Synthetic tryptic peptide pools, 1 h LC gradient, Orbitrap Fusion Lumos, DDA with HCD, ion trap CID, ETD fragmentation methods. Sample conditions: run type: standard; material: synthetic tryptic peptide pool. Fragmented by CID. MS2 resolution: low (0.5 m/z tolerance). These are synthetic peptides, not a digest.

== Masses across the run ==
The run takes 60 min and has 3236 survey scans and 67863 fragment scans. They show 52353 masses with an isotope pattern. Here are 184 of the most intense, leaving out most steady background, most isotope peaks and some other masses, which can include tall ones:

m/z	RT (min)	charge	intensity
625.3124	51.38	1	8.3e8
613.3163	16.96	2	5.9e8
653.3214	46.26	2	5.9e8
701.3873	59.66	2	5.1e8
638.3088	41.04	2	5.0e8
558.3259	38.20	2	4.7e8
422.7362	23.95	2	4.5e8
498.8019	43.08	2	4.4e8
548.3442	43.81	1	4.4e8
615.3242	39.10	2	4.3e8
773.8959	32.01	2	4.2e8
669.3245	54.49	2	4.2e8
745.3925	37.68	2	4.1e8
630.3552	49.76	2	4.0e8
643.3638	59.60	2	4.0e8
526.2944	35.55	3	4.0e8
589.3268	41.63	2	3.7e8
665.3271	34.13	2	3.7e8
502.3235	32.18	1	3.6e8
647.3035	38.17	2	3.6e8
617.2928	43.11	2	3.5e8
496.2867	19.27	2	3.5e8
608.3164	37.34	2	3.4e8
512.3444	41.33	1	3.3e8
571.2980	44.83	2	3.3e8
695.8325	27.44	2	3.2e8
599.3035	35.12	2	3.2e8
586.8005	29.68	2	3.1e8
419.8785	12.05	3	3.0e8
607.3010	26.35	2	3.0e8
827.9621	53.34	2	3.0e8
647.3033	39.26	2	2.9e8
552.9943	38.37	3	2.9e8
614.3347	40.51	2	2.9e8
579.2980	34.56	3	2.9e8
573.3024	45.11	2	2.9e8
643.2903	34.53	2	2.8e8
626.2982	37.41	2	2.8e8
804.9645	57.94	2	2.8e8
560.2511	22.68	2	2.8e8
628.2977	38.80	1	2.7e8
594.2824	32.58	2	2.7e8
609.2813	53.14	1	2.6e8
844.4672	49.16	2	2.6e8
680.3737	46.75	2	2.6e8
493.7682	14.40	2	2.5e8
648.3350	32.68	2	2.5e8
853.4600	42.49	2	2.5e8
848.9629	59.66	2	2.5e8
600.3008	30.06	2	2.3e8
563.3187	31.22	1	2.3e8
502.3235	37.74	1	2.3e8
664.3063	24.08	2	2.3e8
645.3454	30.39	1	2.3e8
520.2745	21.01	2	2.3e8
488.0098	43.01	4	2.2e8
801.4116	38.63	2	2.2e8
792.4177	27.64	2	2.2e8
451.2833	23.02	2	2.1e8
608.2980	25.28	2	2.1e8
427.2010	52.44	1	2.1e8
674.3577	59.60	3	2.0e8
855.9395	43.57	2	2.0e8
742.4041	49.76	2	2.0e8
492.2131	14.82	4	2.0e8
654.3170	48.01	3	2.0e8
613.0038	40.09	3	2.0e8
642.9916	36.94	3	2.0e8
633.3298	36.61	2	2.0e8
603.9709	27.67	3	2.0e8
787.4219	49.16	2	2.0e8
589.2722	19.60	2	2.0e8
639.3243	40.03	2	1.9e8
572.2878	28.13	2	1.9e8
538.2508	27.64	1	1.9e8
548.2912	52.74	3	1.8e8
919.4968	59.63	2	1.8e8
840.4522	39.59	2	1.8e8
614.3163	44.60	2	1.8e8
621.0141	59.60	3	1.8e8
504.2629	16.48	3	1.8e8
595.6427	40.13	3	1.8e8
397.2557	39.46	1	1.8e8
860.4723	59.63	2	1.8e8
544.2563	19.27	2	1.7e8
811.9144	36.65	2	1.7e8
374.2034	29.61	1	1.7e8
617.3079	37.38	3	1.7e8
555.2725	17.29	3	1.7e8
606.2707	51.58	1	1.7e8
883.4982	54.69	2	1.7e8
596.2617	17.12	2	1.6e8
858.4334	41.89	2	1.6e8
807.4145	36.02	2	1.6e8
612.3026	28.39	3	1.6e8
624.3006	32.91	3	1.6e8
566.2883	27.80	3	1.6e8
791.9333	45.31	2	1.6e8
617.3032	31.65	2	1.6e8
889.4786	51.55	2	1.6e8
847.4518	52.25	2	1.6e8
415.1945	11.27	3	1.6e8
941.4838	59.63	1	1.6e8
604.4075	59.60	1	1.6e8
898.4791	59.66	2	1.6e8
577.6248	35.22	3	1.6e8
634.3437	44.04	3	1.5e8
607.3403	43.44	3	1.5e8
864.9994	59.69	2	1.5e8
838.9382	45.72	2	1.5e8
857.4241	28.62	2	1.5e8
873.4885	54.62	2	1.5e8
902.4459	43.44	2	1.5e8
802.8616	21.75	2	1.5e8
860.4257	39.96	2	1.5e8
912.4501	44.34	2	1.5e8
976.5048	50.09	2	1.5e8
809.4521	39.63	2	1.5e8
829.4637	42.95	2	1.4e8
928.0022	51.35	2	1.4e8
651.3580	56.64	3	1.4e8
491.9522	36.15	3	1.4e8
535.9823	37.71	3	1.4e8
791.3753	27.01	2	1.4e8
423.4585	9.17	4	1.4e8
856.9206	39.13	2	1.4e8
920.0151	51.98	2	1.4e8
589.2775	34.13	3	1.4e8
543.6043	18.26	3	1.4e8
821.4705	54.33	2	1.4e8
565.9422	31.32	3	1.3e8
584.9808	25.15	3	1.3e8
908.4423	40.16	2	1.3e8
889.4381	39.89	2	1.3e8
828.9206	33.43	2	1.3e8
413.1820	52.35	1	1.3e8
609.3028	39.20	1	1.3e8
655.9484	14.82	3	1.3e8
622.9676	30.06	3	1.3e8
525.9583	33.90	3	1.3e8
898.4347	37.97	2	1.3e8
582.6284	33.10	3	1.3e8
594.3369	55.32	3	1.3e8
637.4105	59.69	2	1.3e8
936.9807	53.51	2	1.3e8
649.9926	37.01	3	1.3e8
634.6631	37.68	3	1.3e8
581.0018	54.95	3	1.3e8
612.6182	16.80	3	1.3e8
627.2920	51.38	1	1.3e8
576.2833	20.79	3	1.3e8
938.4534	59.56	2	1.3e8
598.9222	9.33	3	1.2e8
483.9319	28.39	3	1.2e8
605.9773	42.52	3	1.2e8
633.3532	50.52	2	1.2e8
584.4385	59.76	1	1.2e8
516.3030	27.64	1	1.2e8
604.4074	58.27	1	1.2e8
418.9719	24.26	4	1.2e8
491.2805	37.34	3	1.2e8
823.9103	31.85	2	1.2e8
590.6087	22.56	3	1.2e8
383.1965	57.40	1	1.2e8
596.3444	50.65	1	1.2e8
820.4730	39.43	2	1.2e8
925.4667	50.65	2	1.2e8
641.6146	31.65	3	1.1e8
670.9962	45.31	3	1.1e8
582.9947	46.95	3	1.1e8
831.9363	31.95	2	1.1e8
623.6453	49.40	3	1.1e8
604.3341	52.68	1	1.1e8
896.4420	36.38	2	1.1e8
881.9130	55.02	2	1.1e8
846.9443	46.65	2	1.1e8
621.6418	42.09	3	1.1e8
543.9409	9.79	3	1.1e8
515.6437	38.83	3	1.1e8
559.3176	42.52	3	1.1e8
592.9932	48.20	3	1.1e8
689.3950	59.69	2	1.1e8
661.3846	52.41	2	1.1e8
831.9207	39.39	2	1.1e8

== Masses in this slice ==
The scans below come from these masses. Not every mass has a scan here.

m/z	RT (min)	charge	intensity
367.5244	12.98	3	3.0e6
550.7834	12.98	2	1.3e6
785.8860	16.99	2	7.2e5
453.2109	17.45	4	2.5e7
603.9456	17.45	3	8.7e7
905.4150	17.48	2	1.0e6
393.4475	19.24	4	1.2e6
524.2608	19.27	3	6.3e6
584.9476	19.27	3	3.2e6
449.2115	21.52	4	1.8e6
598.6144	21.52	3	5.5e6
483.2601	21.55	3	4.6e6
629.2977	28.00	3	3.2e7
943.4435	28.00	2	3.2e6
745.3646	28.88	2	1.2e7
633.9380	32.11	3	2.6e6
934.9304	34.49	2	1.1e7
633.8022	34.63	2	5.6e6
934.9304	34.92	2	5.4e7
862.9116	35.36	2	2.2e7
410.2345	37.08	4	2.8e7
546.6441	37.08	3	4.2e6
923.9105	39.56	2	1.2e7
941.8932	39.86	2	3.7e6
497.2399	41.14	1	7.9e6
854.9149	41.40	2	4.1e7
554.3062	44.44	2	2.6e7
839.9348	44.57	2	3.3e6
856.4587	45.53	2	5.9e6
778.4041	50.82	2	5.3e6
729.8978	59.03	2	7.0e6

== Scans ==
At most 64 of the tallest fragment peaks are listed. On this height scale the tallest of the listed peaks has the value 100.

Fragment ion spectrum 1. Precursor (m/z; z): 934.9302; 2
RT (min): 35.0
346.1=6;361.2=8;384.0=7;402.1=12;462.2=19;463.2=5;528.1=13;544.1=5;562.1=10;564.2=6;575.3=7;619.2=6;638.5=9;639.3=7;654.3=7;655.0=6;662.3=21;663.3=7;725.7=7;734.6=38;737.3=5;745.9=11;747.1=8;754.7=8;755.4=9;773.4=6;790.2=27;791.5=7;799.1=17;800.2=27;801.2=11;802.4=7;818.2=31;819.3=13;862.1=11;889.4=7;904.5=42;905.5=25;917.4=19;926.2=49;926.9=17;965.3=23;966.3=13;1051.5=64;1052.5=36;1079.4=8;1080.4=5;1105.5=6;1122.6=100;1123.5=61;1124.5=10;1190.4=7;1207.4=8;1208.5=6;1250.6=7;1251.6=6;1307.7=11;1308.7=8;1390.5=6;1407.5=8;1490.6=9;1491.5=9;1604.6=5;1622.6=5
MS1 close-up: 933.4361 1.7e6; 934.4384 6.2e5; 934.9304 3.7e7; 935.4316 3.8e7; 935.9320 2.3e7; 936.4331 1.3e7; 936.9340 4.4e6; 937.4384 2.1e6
Matched peaks:
361.2: y3
462.2: y4
575.3: y5
662.3: y6
904.5: y8
1051.5: y9
1122.6: y10
1250.6: y11
1307.7: y12
654.3: y12^2
734.6: y13^2
799.1: y14^2
402.1: b3
562.1: b4
619.2: b5
818.2: b7
965.3: b8
1079.4: b9
1207.4: b10
1407.5: b12
862.1: b15^2
773.4: y7-NH3
1105.5: y10-NH3
384.0: b3-H2O
544.1: b4-H2O
800.2: b7-H2O
1190.4: b10-NH3
1390.5: b12-NH3
1490.6: b13-H2O
1604.6: b14-NH3
790.2: a7
926.2: precursor-H2O^2
926.9: precursor-NH3^2
463.2: y4 isotope
663.3: y6 isotope
819.3: b7 isotope
905.5: y8 isotope
966.3: b8 isotope
1052.5: y9 isotope
1080.4: b9 isotope
1123.5: y10 isotope
1208.5: b10 isotope
1251.6: y11 isotope
1308.7: y12 isotope
1491.5: b13-H2O isotope
Match: C(pyrocam)EEC(cam)GKAFNQSLTLTK (fair)

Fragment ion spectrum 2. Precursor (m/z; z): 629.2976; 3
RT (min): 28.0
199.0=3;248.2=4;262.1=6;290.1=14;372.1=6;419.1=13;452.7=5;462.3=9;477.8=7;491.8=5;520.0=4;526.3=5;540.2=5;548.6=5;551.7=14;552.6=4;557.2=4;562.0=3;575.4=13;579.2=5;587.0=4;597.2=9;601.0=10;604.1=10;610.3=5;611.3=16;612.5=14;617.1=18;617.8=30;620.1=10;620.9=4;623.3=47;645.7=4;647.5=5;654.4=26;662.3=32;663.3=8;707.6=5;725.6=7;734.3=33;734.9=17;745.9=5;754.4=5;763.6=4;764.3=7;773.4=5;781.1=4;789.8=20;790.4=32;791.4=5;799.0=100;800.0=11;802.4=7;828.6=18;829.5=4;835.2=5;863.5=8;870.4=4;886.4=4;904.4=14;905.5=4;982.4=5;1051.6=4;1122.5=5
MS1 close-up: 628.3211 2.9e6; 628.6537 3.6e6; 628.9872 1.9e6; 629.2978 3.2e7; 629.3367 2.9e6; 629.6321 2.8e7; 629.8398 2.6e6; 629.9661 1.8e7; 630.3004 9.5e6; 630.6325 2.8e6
Matched peaks:
248.2: y2
462.3: y4
575.4: y5
662.3: y6
790.4: y7
904.4: y8
452.7: y8^2
1051.6: y9
526.3: y9^2
1122.5: y10
562.0: y10^2
654.4: y12^2
734.3: y13^2
799.0: y14^2
863.5: y15^2
290.1: b2
419.1: b3
579.2: b4
764.3: b6
835.2: b7
982.4: b8
491.8: b8^2
548.6: b9^2
870.4: b15^2
773.4: y7-NH3
262.1: a2
623.3: precursor-H2O^3
663.3: y6 isotope
791.4: y7 isotope
905.5: y8 isotope
Match: C(cam)EEC(cam)GKAFNQSLTLTK (firm)

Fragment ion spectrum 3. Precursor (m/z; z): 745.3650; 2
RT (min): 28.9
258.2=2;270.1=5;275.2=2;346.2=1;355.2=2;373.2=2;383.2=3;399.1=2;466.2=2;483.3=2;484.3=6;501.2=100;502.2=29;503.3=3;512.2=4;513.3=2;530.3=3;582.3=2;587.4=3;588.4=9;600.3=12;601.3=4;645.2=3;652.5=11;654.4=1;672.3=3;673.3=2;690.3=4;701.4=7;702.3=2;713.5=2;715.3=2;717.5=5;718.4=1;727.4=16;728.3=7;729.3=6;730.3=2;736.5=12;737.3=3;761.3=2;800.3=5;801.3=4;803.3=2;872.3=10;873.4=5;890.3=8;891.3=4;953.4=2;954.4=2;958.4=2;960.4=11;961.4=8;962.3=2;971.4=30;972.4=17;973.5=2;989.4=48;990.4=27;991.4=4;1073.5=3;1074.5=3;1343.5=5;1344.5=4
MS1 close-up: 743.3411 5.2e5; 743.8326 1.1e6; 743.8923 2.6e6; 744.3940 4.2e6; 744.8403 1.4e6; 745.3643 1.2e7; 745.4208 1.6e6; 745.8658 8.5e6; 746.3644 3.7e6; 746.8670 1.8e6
Matched peaks:
275.2: y2
501.2: y4
600.3: y5
800.3: y7
960.4: y8
1073.5: y9
652.5: y11^2
530.3: b5
690.3: b6
761.3: b7
890.3: b8
989.4: b9
1343.5: b12
484.3: y4-NH3
582.3: y5-H2O
270.1: b3-H2O
399.1: b4-H2O
512.2: b5-H2O
672.3: b6-H2O
872.3: b8-H2O
971.4: b9-H2O
736.5: precursor-H2O^2
513.3: b5-H2O isotope
601.3: y5 isotope
673.3: b6-H2O isotope
873.4: b8-H2O isotope
891.3: b8 isotope
961.4: y8 isotope
972.4: b9-H2O isotope
990.4: b9 isotope
1074.5: y9 isotope
1344.5: b12 isotope
Match: SVTELC(cam)AEVPEQK (firm)

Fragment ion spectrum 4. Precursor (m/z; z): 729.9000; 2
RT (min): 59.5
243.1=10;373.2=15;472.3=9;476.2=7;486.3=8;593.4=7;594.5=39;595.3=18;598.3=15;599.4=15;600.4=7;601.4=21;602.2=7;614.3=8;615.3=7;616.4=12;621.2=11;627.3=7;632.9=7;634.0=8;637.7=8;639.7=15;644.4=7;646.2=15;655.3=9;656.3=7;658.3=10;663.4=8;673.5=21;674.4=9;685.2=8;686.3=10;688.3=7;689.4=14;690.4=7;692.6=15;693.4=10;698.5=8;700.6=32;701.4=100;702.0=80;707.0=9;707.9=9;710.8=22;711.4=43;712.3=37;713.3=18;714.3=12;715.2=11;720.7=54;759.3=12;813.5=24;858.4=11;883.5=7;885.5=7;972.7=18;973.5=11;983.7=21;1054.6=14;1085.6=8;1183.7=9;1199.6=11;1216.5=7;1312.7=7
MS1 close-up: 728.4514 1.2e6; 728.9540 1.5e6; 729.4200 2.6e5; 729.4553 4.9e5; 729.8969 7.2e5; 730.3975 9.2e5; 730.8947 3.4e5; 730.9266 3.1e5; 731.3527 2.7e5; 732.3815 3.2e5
Matched peaks:
472.3: y4
601.4: y5
700.6: y6
813.5: y7
983.7: y9
1054.6: y10
1183.7: y11
476.2: b4
646.2: b6
759.3: b7
858.4: b8
1199.6: b11
1312.7: b12
243.1: y2-NH3
720.7: precursor-H2O^2
602.2: y5 isotope
Match: DC(cam)EAGLLVELVLK (firm)

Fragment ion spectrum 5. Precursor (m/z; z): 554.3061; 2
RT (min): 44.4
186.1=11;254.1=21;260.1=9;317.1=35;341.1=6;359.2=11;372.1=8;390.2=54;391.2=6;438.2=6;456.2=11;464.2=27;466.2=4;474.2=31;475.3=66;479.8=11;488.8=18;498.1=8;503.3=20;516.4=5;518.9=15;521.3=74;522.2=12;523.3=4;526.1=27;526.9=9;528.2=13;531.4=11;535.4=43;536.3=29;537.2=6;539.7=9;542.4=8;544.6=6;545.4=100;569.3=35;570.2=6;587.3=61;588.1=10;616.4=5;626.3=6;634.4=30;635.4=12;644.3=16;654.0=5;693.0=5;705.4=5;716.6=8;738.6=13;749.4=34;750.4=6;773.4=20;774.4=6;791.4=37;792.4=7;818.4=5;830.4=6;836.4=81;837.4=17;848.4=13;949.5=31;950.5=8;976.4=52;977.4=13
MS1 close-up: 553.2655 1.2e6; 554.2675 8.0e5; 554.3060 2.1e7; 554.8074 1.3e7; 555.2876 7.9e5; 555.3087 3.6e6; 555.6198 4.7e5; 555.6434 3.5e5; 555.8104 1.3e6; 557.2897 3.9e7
Matched peaks:
260.1: y2
317.1: y3
464.2: y4
521.3: y5
634.4: y6
749.4: y7
836.4: y8
949.5: y9
475.3: y9^2
518.9: y10^2
359.2: b4
474.2: b5
587.3: b6
644.3: b7
791.4: b8
848.4: b9
976.4: b10
488.8: b10^2
503.3: y5-H2O
818.4: y8-H2O
466.2: y9-H2O^2
254.1: b3-H2O
341.1: b4-H2O
456.2: b5-H2O
569.3: b6-H2O
626.3: b7-H2O
773.4: b8-H2O
830.4: b9-H2O
545.4: precursor-H2O^2
522.2: y5 isotope
570.2: b6-H2O isotope
588.1: b6 isotope
635.4: y6 isotope
750.4: y7 isotope
774.4: b8-H2O isotope
792.4: b8 isotope
837.4: y8 isotope
950.5: y9 isotope
977.4: b10 isotope
Match: ASLSDIGFGKL (firm)

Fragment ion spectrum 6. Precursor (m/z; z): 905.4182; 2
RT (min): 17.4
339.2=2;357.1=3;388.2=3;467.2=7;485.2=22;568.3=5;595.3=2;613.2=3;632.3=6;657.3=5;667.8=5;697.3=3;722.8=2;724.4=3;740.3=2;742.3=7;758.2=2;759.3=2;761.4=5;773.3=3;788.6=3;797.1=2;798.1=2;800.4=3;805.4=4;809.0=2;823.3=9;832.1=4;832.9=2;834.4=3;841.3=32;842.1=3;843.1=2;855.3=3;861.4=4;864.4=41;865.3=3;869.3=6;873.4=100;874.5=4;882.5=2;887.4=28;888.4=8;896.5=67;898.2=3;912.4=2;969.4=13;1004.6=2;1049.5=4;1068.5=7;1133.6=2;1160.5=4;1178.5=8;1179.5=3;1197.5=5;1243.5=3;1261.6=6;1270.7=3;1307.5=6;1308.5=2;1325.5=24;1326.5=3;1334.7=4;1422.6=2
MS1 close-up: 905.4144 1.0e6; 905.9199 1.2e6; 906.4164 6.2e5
Matched peaks:
388.2: y4
485.2: y5
632.3: y6
761.4: y7
969.4: y9
1068.5: y10
1197.5: y11
1334.7: y12
667.8: y12^2
805.4: y14^2
613.2: b5
742.3: b6
841.3: b7
912.4: b8
1049.5: b9
1178.5: b10
1325.5: b11
1422.6: b12
467.2: y5-H2O
595.3: b5-H2O
724.4: b6-H2O
823.3: b7-H2O
1160.5: b10-H2O
1307.5: b11-H2O
896.5: precursor-H2O^2
842.1: b7 isotope
1326.5: b11 isotope
Match: EAFQHEVAHEM(ox)PPGSK (firm)

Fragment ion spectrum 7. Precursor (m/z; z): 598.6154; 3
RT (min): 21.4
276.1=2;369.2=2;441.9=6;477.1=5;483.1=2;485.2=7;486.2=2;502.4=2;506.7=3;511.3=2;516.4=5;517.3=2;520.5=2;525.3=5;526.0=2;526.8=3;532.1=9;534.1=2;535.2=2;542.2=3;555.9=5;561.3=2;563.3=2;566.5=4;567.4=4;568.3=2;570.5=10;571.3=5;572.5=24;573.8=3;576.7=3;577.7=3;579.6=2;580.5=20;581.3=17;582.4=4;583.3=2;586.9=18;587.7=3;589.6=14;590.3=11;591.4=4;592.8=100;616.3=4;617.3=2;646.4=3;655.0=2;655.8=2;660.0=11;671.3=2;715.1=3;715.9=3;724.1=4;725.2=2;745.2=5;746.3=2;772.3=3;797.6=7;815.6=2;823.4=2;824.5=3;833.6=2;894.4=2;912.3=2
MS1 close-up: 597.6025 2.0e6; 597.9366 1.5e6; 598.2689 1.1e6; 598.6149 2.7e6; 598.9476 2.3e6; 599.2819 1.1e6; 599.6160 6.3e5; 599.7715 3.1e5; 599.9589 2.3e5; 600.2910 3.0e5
Compared with scan 6, this peptide measures about 16.00 Da lighter. Shared peaks include that scan's y5. Shifted by that mass, divided by the ion's charge: that scan's y6 to 616.3, y7 to 745.2, y12^2 to 660.0, y14^2 to 797.6.
Matched peaks:
485.2: y5
616.3: y6
745.2: y7
441.9: y8^2
526.8: y10^2
660.0: y12^2
797.6: y14^2
532.1: y14^3
525.3: b9^2
589.6: b10^2
592.8: precursor-H2O^3
486.2: y5 isotope
617.3: y6 isotope
746.3: y7 isotope
Match: EAFQHEVAHEMPPGSK (firm)

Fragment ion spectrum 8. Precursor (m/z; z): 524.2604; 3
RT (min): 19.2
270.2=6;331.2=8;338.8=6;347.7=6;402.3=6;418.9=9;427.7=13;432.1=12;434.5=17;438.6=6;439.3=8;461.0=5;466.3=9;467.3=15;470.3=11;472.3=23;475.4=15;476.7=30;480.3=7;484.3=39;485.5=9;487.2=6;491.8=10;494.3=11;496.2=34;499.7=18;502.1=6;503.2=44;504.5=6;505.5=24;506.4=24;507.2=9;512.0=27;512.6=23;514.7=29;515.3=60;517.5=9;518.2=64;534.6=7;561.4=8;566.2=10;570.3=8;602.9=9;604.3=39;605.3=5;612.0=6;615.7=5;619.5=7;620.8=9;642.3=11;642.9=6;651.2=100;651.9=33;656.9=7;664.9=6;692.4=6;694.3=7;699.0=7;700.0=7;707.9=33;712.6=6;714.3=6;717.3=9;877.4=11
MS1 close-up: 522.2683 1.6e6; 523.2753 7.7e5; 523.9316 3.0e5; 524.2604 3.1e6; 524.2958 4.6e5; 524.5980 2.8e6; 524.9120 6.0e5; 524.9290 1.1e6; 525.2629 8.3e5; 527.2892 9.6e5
Matched peaks:
331.2: y3
432.1: y4
503.2: y5
604.3: y6
877.4: y8
439.3: y8^2
566.2: b5
694.3: b6
347.7: b6^2
427.7: b7^2
484.3: b8^2
570.3: b10^2
620.8: b11^2
561.4: b10-H2O^2
717.3: y7 or y13^2
518.2: precursor-H2O^3
605.3: y6 isotope
Match: HNTVNQC(cam)LTATPSK (firm)

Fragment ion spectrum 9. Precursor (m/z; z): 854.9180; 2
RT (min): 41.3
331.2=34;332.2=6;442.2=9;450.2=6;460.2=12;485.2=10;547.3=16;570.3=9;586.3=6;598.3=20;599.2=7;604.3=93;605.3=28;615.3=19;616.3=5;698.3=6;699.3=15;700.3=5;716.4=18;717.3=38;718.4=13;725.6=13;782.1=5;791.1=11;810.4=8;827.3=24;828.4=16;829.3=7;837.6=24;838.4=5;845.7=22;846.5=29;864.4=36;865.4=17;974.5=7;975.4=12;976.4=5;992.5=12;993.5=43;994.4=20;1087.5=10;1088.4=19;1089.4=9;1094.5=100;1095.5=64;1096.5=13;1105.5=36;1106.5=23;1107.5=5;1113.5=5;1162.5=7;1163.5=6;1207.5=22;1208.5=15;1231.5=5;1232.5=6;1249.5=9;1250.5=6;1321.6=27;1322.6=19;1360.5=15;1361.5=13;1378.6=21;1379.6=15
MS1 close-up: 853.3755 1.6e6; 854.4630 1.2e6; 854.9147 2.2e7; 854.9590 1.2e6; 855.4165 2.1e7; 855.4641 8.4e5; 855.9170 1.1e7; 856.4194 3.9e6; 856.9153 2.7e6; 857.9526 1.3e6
Matched peaks:
331.2: y3
460.2: y4
547.3: y5
604.3: y6
717.3: y7
864.4: y8
993.5: y9
1094.5: y10
1207.5: y11
1321.6: y12
725.6: y13^2
791.1: y14^2
615.3: b6
992.5: b9
1105.5: b10
1162.5: b11
1249.5: b12
1378.6: b13
442.2: y4-H2O
586.3: y6-H2O
810.4: y15-H2O^2
485.2: b5-NH3
598.3: b6-NH3
698.3: b7-H2O
827.3: b8-H2O
974.5: b9-H2O
975.4: b9-NH3
1087.5: b10-H2O
1088.4: b10-NH3
1231.5: b12-H2O
1232.5: b12-NH3
1360.5: b13-H2O
699.3: b7-NH3 or y7-H2O
716.4: b7 or y13-H2O^2
845.7: precursor-H2O^2
599.2: b6-NH3 isotope
605.3: y6 isotope
616.3: b6 isotope
718.4: y7 isotope
828.4: b8-H2O isotope
865.4: y8 isotope
994.4: y9 isotope
1089.4: b10-NH3 isotope
1095.5: y10 isotope
1106.5: b10 isotope
1163.5: b11 isotope
1208.5: y11 isotope
1250.5: b12 isotope
1322.6: y12 isotope
1379.6: b13 isotope
Match: AGMQNLTEFIGSEPSK (firm)

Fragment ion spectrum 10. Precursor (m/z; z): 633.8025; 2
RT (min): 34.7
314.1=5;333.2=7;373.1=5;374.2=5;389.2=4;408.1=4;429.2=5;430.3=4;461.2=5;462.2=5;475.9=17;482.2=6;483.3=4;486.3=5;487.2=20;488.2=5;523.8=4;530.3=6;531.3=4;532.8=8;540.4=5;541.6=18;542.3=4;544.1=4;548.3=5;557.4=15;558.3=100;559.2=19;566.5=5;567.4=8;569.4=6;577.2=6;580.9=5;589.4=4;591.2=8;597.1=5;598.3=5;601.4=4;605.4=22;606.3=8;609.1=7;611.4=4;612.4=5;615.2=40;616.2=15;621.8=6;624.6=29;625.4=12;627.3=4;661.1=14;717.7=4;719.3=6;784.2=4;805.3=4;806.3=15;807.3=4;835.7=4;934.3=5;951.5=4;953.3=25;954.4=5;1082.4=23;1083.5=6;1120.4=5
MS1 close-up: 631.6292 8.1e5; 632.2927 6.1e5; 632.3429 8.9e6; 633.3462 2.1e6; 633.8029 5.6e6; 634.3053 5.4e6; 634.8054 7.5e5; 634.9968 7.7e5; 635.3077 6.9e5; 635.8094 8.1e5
Matched peaks:
333.2: y2
462.2: y3
591.2: y4
719.3: y5
806.3: y6
953.3: y7
1082.4: y8
541.6: y8^2
598.3: y9^2
314.1: b3
461.2: b4
548.3: b5
805.3: b7
934.3: b8
1120.4: b9
532.8: y8-H2O^2
530.3: b5-H2O
624.6: precursor-H2O^2
807.3: y6 isotope
954.4: y7 isotope
1083.5: y8 isotope
Match: AIEFSQEEWK (firm)

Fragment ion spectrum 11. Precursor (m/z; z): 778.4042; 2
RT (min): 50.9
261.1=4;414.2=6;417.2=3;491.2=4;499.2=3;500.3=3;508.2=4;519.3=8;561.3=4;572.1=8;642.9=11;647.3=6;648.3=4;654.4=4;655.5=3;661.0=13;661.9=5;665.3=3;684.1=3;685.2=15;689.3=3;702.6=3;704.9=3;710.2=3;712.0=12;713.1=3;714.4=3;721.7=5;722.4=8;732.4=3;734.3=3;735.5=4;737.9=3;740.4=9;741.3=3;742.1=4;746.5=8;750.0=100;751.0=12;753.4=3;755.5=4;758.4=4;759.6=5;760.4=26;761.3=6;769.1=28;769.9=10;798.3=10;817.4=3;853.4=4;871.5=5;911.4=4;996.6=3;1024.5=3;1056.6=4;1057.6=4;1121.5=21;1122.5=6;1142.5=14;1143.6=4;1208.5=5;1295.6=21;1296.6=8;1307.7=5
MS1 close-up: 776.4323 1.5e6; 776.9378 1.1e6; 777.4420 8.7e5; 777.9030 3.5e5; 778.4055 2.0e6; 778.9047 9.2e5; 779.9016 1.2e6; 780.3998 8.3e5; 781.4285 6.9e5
Matched peaks:
572.1: y5
685.2: y6
798.3: y7
911.4: y8
1024.5: y9
1121.5: y10
1208.5: y11
1295.6: y12
704.9: y13^2
261.1: b2
758.4: b7
871.5: b8
1307.7: b12
712.0: b13^2
740.4: b7-H2O
853.4: b8-H2O
769.1: precursor-H2O^2
741.3: b7-H2O isotope
1122.5: y10 isotope
1296.6: y12 isotope
Match: FLSSPLLILHGEDD (firm)

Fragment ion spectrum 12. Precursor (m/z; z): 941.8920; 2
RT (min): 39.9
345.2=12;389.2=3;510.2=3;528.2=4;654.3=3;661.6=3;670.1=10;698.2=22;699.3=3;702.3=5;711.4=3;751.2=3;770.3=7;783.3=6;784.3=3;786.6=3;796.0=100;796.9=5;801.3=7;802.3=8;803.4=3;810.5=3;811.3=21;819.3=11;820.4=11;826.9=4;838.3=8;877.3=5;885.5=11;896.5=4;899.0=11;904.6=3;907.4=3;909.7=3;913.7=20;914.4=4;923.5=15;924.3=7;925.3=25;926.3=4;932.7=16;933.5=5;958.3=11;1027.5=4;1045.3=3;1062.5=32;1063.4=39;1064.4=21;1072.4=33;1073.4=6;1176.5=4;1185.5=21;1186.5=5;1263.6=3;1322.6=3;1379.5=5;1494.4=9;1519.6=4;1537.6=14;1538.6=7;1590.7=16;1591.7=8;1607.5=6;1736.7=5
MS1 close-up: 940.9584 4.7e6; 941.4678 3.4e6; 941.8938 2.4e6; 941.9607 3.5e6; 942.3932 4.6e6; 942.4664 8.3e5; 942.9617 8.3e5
Matched peaks:
389.2: y3
751.2: y6
838.3: y7
925.3: y8
1072.4: y9
1185.5: y10
1322.6: y11
770.3: y13^2
826.9: y14^2
698.2: b6
811.3: b7
958.3: b8
1045.3: b9
1494.4: b13
1607.5: b14
1736.7: b15
820.4: y7-H2O
907.4: y8-H2O
1027.5: b9-H2O
670.1: a6
783.3: a7
932.7: precursor-H2O^2
699.3: b6 isotope
926.3: y8 isotope
1073.4: y9 isotope
1186.5: y10 isotope
Match: C(pyrocam)SIC(cam)GHLFSSC(cam)SDLEK (fair)

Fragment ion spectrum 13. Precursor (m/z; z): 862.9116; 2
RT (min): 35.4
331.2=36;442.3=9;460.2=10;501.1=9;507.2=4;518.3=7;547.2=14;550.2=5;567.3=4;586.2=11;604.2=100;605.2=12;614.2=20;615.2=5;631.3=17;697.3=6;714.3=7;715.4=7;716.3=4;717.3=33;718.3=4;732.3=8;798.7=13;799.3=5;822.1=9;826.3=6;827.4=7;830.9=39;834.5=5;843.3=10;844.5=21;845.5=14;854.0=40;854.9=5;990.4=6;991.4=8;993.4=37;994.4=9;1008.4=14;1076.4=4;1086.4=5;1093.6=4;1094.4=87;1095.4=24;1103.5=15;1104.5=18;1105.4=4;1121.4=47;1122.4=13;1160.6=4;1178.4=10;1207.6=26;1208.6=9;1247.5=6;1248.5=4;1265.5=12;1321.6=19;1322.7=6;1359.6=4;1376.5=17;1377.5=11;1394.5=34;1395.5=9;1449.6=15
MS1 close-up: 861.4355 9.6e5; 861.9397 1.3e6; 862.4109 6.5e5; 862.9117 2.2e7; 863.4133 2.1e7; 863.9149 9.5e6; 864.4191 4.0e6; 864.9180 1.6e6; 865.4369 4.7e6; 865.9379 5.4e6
Compared with scan 9, this peptide measures about 15.99 Da heavier. Recurring here: that scan's y4, y5, y6, y7, y9, y10, y11 and y12. Moved by the same mass: that scan's b6 to 631.3, b9 to 1008.4, b10 to 1121.4, b11 to 1178.4, b12 to 1265.5.
Matched peaks:
331.2: y3
460.2: y4
547.2: y5
604.2: y6
717.3: y7
993.4: y9
1094.4: y10
1207.6: y11
1321.6: y12
1449.6: y13
798.7: y14^2
827.4: y15^2
518.3: b5
631.3: b6
732.3: b7
1008.4: b9
1121.4: b10
1178.4: b11
1265.5: b12
1394.5: b13
586.2: y6-H2O
1076.4: y10-H2O
501.1: b5-NH3
614.2: b6-NH3
714.3: b7-H2O
843.3: b8-H2O
990.4: b9-H2O
991.4: b9-NH3
1103.5: b10-H2O
1104.5: b10-NH3
1160.6: b11-H2O
1247.5: b12-H2O
1376.5: b13-H2O
1093.6: a10
854.0: precursor-H2O^2
605.2: y6 isotope
615.2: b6-NH3 isotope
718.3: y7 isotope
994.4: y9 isotope
1095.4: y10 isotope
1105.4: b10-NH3 isotope
1122.4: b10 isotope
1208.6: y11 isotope
1322.7: y12 isotope
1395.5: b13 isotope
Match: AGM(ox)QNLTEFIGSEPSK (firm)

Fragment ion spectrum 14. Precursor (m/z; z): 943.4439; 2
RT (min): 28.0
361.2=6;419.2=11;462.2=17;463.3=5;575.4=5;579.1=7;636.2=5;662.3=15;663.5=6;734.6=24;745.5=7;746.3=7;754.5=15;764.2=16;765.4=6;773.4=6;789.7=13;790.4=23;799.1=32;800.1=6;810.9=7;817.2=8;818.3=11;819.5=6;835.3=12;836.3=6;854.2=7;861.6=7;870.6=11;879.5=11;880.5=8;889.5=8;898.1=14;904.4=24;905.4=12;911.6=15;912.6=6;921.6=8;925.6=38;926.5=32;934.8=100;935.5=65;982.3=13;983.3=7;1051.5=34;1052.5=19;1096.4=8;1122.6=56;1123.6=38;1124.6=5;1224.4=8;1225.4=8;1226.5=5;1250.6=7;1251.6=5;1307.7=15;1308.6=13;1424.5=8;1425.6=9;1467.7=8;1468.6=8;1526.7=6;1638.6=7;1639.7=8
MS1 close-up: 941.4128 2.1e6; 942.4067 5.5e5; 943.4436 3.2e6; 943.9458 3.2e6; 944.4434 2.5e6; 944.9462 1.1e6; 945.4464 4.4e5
Same neutral mass as scan 2, at another charge and at about the same time. Recurring here: scan 2's y5, y6, y7, y8, y9, y10, y13^2 and y14^2.
Matched peaks:
361.2: y3
462.2: y4
575.4: y5
662.3: y6
790.4: y7
904.4: y8
1051.5: y9
1122.6: y10
1250.6: y11
1307.7: y12
1467.7: y13
734.6: y13^2
799.1: y14^2
419.2: b3
579.1: b4
636.2: b5
764.2: b6
835.3: b7
982.3: b8
1096.4: b9
1224.4: b10
1424.5: b12
1638.6: b14
870.6: b15^2
773.4: y7-NH3
817.2: b7-H2O
818.3: b7-NH3
934.8: precursor-H2O^2
463.3: y4 isotope
663.5: y6 isotope
765.4: b6 isotope
819.5: b7-NH3 isotope
836.3: b7 isotope
905.4: y8 isotope
983.3: b8 isotope
1052.5: y9 isotope
1123.6: y10 isotope
1251.6: y11 isotope
1308.6: y12 isotope
1425.6: b12 isotope
1468.6: y13 isotope
1639.7: b14 isotope
Match: C(cam)EEC(cam)GKAFNQSLTLTK (firm)

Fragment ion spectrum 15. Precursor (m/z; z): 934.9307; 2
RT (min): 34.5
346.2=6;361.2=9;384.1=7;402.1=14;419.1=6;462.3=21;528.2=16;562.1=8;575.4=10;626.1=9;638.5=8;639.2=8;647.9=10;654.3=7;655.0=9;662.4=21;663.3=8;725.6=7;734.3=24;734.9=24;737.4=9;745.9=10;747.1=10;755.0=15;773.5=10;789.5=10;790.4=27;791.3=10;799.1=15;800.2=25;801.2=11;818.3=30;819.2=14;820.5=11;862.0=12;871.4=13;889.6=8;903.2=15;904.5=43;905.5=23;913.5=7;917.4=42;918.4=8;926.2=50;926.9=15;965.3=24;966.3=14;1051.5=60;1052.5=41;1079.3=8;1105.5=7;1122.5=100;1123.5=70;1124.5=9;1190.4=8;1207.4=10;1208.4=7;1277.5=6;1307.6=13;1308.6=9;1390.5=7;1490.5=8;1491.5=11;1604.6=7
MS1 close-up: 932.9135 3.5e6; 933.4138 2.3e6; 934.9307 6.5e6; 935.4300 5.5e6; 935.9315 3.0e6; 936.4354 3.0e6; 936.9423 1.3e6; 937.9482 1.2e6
Compared with scan 2, the neutral mass is about 17.02 Da lighter. Recurring here: scan 2's y5, y6, y8, y9, y10, y12^2, y13^2 and y14^2. Shifted by that mass, divided by the ion's charge: that scan's b3 to 402.1, b4 to 562.1, b7 to 818.3, b8 to 965.3, b15^2 to 862.0.
Matched peaks:
361.2: y3
462.3: y4
575.4: y5
662.4: y6
904.5: y8
1051.5: y9
1122.5: y10
1307.6: y12
654.3: y12^2
734.3: y13^2
799.1: y14^2
402.1: b3
562.1: b4
818.3: b7
965.3: b8
1079.3: b9
1207.4: b10
647.9: b11^2
755.0: b13^2
862.0: b15^2
773.5: y7-NH3
1105.5: y10-NH3
384.1: b3-H2O
800.2: b7-H2O
1190.4: b10-NH3
1277.5: b11-NH3
1390.5: b12-NH3
1490.5: b13-H2O
1491.5: b13-NH3
1604.6: b14-NH3
790.4: y7 or a7
926.2: precursor-H2O^2
663.3: y6 isotope
819.2: b7 isotope
905.5: y8 isotope
966.3: b8 isotope
1052.5: y9 isotope
1123.5: y10 isotope
1208.4: b10 isotope
1308.6: y12 isotope
Match: C(pyrocam)EEC(cam)GKAFNQSLTLTK (fair)

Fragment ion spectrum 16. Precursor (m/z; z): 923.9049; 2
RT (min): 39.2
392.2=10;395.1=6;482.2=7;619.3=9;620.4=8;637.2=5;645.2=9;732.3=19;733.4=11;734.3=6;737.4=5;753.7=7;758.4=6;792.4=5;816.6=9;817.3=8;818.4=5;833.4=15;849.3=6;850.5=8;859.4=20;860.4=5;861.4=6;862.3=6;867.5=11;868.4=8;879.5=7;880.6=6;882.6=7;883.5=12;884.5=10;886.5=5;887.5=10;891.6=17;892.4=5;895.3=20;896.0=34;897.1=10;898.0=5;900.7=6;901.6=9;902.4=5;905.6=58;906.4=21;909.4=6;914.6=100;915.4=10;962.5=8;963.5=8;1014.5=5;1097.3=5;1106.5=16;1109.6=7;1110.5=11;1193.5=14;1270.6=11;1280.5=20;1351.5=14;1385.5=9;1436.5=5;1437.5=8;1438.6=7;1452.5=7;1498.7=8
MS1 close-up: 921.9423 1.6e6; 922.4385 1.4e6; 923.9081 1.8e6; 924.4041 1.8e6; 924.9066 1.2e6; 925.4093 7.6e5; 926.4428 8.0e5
Matched peaks:
395.1: y3
482.2: y4
645.2: y5
732.3: y6
833.4: y7
1106.5: y9
1193.5: y10
1280.5: y11
1351.5: y12
1498.7: y13
1014.5: b9
1452.5: b13
637.2: b6-NH3
909.4: b8-H2O
1097.3: b10-H2O
914.6: precursor-H2O^2
733.4: y6 isotope
Match: NYAFASSWSTSYSGYR (firm)

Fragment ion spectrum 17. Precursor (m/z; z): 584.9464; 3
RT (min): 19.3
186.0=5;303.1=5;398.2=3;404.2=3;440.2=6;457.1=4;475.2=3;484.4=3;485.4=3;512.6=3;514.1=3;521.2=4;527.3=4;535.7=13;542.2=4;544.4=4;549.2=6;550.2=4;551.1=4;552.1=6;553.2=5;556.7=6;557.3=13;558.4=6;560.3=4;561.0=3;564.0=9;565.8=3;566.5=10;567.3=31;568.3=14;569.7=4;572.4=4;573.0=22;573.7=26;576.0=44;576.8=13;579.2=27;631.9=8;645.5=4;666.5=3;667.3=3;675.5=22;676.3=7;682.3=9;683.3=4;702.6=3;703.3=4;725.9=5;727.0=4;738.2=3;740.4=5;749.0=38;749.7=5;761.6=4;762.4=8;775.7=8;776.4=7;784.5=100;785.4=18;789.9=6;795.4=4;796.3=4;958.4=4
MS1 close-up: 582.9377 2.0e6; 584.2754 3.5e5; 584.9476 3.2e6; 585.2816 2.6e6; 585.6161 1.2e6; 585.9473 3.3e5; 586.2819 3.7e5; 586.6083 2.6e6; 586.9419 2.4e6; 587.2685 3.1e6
Matched peaks:
303.1: y2
440.2: y3
682.3: y5
631.9: y10^2
675.5: y11^2
749.0: y12^2
784.5: y13^2
186.0: b2
404.2: b4
725.9: b13^2
789.9: b14^2
579.2: precursor-H2O^3
683.3: y5 isotope
Match: GKAFSC(cam)GSYLNQHQR (firm)

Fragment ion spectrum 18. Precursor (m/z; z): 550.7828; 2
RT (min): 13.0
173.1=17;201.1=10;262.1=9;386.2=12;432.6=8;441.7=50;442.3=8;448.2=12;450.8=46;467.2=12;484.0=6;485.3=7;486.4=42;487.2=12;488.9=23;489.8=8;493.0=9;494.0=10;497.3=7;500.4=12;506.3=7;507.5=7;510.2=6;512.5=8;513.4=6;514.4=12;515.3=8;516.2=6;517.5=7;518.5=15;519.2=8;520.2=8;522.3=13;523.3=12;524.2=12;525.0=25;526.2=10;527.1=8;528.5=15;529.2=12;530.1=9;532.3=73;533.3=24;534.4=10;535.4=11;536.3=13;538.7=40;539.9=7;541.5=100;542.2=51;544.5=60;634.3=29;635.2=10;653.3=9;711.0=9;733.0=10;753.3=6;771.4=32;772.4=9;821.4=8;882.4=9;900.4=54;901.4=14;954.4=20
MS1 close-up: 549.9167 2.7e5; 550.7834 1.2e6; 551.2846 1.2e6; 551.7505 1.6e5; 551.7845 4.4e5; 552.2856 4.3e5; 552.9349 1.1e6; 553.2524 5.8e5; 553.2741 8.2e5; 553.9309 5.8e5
Matched peaks:
262.1: y2
448.2: y4
634.3: y6
771.4: y7
386.2: y7^2
900.4: y8
450.8: y8^2
500.4: y9^2
201.1: b2
467.2: b4
653.3: b6
954.4: b9
753.3: y7-H2O
882.4: y8-H2O
821.4: b8-H2O
173.1: a2
541.5: precursor-H2O^2
635.2: y6 isotope
772.4: y7 isotope
901.4: y8 isotope
Match: TVEHSVSVDK (firm)

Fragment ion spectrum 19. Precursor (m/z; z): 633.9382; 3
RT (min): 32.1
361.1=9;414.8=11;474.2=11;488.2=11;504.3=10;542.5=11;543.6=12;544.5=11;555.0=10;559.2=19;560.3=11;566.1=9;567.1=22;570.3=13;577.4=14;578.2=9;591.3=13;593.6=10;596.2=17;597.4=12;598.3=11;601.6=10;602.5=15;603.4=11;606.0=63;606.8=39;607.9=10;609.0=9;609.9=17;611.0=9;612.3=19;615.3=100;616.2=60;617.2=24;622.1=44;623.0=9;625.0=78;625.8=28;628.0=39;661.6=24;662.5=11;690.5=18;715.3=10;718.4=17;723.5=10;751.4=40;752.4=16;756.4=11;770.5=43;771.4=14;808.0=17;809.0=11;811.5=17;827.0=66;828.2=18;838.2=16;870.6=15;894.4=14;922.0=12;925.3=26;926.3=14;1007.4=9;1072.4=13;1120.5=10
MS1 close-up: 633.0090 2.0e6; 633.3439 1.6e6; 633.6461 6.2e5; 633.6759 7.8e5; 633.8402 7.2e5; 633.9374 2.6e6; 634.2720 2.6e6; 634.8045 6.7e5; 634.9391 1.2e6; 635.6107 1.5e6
Matched peaks:
504.3: y4
591.3: y5
751.4: y6
838.2: y7
925.3: y8
1072.4: y9
593.6: y10^2
690.5: y12^2
770.5: y13^2
827.0: y14^2
870.6: y15^2
361.1: b3
715.3: b6
414.8: b7^2
488.2: b8^2
756.4: b13^2
628.0: precursor-H2O^3
752.4: y6 isotope
926.3: y8 isotope
Match: C(cam)SIC(cam)GHLFSSC(cam)SDLEK (firm)

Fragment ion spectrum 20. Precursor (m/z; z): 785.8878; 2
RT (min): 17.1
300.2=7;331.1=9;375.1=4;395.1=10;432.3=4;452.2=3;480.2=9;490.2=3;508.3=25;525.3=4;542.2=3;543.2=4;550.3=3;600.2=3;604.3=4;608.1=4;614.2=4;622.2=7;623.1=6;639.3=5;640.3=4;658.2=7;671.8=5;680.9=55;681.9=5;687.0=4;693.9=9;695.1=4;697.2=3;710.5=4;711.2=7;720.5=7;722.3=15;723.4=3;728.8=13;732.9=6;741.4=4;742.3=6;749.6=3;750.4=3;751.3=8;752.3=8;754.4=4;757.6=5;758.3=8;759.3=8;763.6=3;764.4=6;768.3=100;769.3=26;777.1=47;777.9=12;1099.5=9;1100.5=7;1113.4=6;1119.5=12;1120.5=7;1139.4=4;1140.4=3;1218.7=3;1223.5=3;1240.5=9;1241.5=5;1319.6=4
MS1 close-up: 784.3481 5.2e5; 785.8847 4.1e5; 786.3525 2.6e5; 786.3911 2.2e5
The same neutral mass as scan 8, in a different charge state, but 2 min earlier. Recurring here: that scan's y3, y4 and y6.
Matched peaks:
331.1: y3
432.3: y4
604.3: y6
1119.5: y10
1218.7: y11
452.2: b4
1139.4: b10
1240.5: b11
1223.5: b11-NH3
777.1: precursor-H2O^2
1120.5: y10 isotope
1140.4: b10 isotope
1241.5: b11 isotope
Match: HNTVNQC(cam)LTATPSK (good)

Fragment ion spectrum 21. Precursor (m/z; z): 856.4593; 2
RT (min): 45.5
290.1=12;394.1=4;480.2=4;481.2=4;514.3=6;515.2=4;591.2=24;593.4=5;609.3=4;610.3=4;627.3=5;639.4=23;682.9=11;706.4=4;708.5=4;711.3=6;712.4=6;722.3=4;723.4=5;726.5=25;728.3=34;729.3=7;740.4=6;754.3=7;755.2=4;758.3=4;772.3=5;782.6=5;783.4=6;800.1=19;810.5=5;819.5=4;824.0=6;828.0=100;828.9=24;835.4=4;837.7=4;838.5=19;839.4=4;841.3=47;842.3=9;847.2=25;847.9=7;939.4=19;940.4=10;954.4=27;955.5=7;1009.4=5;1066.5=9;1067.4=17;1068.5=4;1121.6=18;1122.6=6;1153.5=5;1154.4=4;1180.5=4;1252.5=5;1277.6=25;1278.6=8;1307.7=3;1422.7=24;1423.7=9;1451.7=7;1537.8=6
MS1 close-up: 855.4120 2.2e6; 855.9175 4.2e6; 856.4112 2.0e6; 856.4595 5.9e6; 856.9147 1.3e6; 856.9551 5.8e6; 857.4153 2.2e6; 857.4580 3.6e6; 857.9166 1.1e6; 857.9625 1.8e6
Compared with scan 11, the neutral mass is about 156.11 Da heavier. The peaks in common include that scan's b7 and b12. Shifted by that mass: scan 11's y5 to 728.3 (y6 here), y6 to 841.3 (y7 here), y7 to 954.4 (y8 here), y8 to 1067.4 (y9 here), y9 to 1180.5 (y10 here).
Matched peaks:
290.1: y2
591.2: y5
728.3: y6
841.3: y7
954.4: y8
1067.4: y9
1180.5: y10
1277.6: y11
639.4: y11^2
682.9: y12^2
1451.7: y13
726.5: y13^2
758.3: b7
1121.6: b10
1307.7: b12
1422.7: b13
1537.8: b14
711.3: y6-NH3
514.3: b5-H2O
627.3: b6-H2O
740.4: b7-H2O
847.2: precursor-H2O^2
729.3: y6 isotope
842.3: y7 isotope
955.5: y8 isotope
1068.5: y9 isotope
1122.6: b10 isotope
1278.6: y11 isotope
1423.7: b13 isotope
Match: FLSSPLLILHGEDDR (good)

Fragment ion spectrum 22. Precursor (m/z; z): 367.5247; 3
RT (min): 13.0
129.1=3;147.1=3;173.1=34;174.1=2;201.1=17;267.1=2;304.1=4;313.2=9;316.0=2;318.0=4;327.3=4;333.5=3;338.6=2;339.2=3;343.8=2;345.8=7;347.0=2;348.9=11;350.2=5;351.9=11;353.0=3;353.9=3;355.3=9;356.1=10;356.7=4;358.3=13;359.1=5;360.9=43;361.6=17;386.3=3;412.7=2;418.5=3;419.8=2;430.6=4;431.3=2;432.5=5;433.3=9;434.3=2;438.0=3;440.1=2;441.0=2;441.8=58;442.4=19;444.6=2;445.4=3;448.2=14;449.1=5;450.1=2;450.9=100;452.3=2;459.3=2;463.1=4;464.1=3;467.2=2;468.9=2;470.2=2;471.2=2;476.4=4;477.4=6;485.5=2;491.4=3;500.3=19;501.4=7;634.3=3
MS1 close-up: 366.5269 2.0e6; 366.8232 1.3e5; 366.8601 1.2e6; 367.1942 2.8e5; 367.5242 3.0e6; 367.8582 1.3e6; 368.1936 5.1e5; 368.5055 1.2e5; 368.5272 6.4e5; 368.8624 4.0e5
The same neutral mass as scan 18, at another charge and at about the same time. The peaks in common include that scan's b2, b4, y4, y6, y8^2 and y9^2.
Matched peaks:
147.1: y1
360.9: y3
448.2: y4
634.3: y6
450.9: y8^2
500.3: y9^2
201.1: b2
467.2: b4
441.8: y8-H2O^2
173.1: a2
Match: TVEHSVSVDK (firm)

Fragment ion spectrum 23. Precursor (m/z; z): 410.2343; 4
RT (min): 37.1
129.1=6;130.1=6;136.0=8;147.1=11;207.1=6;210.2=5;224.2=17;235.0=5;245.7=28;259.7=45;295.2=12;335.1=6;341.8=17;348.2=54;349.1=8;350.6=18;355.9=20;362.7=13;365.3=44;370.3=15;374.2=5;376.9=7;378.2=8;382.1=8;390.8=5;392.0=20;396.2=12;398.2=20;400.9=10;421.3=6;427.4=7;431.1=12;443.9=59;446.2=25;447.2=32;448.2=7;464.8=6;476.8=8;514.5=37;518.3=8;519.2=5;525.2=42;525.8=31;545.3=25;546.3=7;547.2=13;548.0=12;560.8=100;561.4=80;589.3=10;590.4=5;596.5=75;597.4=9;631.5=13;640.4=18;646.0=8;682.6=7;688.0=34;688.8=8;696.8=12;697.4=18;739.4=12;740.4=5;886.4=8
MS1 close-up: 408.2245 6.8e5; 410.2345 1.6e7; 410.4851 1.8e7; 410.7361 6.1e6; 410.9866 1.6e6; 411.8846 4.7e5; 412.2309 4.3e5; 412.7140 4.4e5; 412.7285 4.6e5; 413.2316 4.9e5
Matched peaks:
147.1: y1
446.2: y4
545.3: y5
341.8: y6^2
739.4: y7
370.3: y7^2
886.4: y8
443.9: y8^2
525.2: y9^2
350.6: y9^3
560.8: y10^2
596.5: y11^2
646.0: y12^2
431.1: y12^3
476.8: y13^3
514.5: y14^3
348.2: b3
447.2: b4
518.3: b5
259.7: b5^2
589.3: b6
295.2: b6^2
376.9: b7^2
547.2: b10^2
365.3: b10^3
640.4: b12^2
696.8: b13^2
129.1: y1-H2O
130.1: y1-NH3
688.0: b13-H2O^2
398.2: b11^3 or y11^3
136.0: imm(Y)
448.2: b4 isotope
546.3: y5 isotope
590.4: b6 isotope
740.4: y7 isotope
Match: PLHVAAYFGHVSLVK (firm)

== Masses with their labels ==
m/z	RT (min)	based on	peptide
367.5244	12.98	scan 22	TVEHSVSVDK
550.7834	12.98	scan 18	TVEHSVSVDK
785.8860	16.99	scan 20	HNTVNQC(cam)LTATPSK
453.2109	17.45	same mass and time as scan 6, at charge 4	EAFQHEVAHEM(ox)PPGSK
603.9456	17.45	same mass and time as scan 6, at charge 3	EAFQHEVAHEM(ox)PPGSK
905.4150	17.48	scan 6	EAFQHEVAHEM(ox)PPGSK
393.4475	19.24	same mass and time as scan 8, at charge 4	HNTVNQC(cam)LTATPSK
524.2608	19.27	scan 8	HNTVNQC(cam)LTATPSK
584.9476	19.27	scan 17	GKAFSC(cam)GSYLNQHQR
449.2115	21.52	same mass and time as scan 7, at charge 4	EAFQHEVAHEMPPGSK
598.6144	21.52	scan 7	EAFQHEVAHEMPPGSK
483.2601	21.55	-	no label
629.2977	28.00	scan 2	C(cam)EEC(cam)GKAFNQSLTLTK
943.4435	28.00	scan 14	C(cam)EEC(cam)GKAFNQSLTLTK
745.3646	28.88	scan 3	SVTELC(cam)AEVPEQK
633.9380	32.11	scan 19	C(cam)SIC(cam)GHLFSSC(cam)SDLEK
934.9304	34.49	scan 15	C(pyrocam)EEC(cam)GKAFNQSLTLTK (uncertain)
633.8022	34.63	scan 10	AIEFSQEEWK
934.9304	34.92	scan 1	C(pyrocam)EEC(cam)GKAFNQSLTLTK (uncertain)
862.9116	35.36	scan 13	AGM(ox)QNLTEFIGSEPSK
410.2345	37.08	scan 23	PLHVAAYFGHVSLVK
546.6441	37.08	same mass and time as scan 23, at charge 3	PLHVAAYFGHVSLVK
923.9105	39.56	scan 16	NYAFASSWSTSYSGYR
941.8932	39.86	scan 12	C(pyrocam)SIC(cam)GHLFSSC(cam)SDLEK (uncertain)
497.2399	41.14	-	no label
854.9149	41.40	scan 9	AGMQNLTEFIGSEPSK
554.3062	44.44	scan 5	ASLSDIGFGKL
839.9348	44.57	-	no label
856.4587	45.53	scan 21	FLSSPLLILHGEDDR
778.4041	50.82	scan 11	FLSSPLLILHGEDD
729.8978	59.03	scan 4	DC(cam)EAGLLVELVLK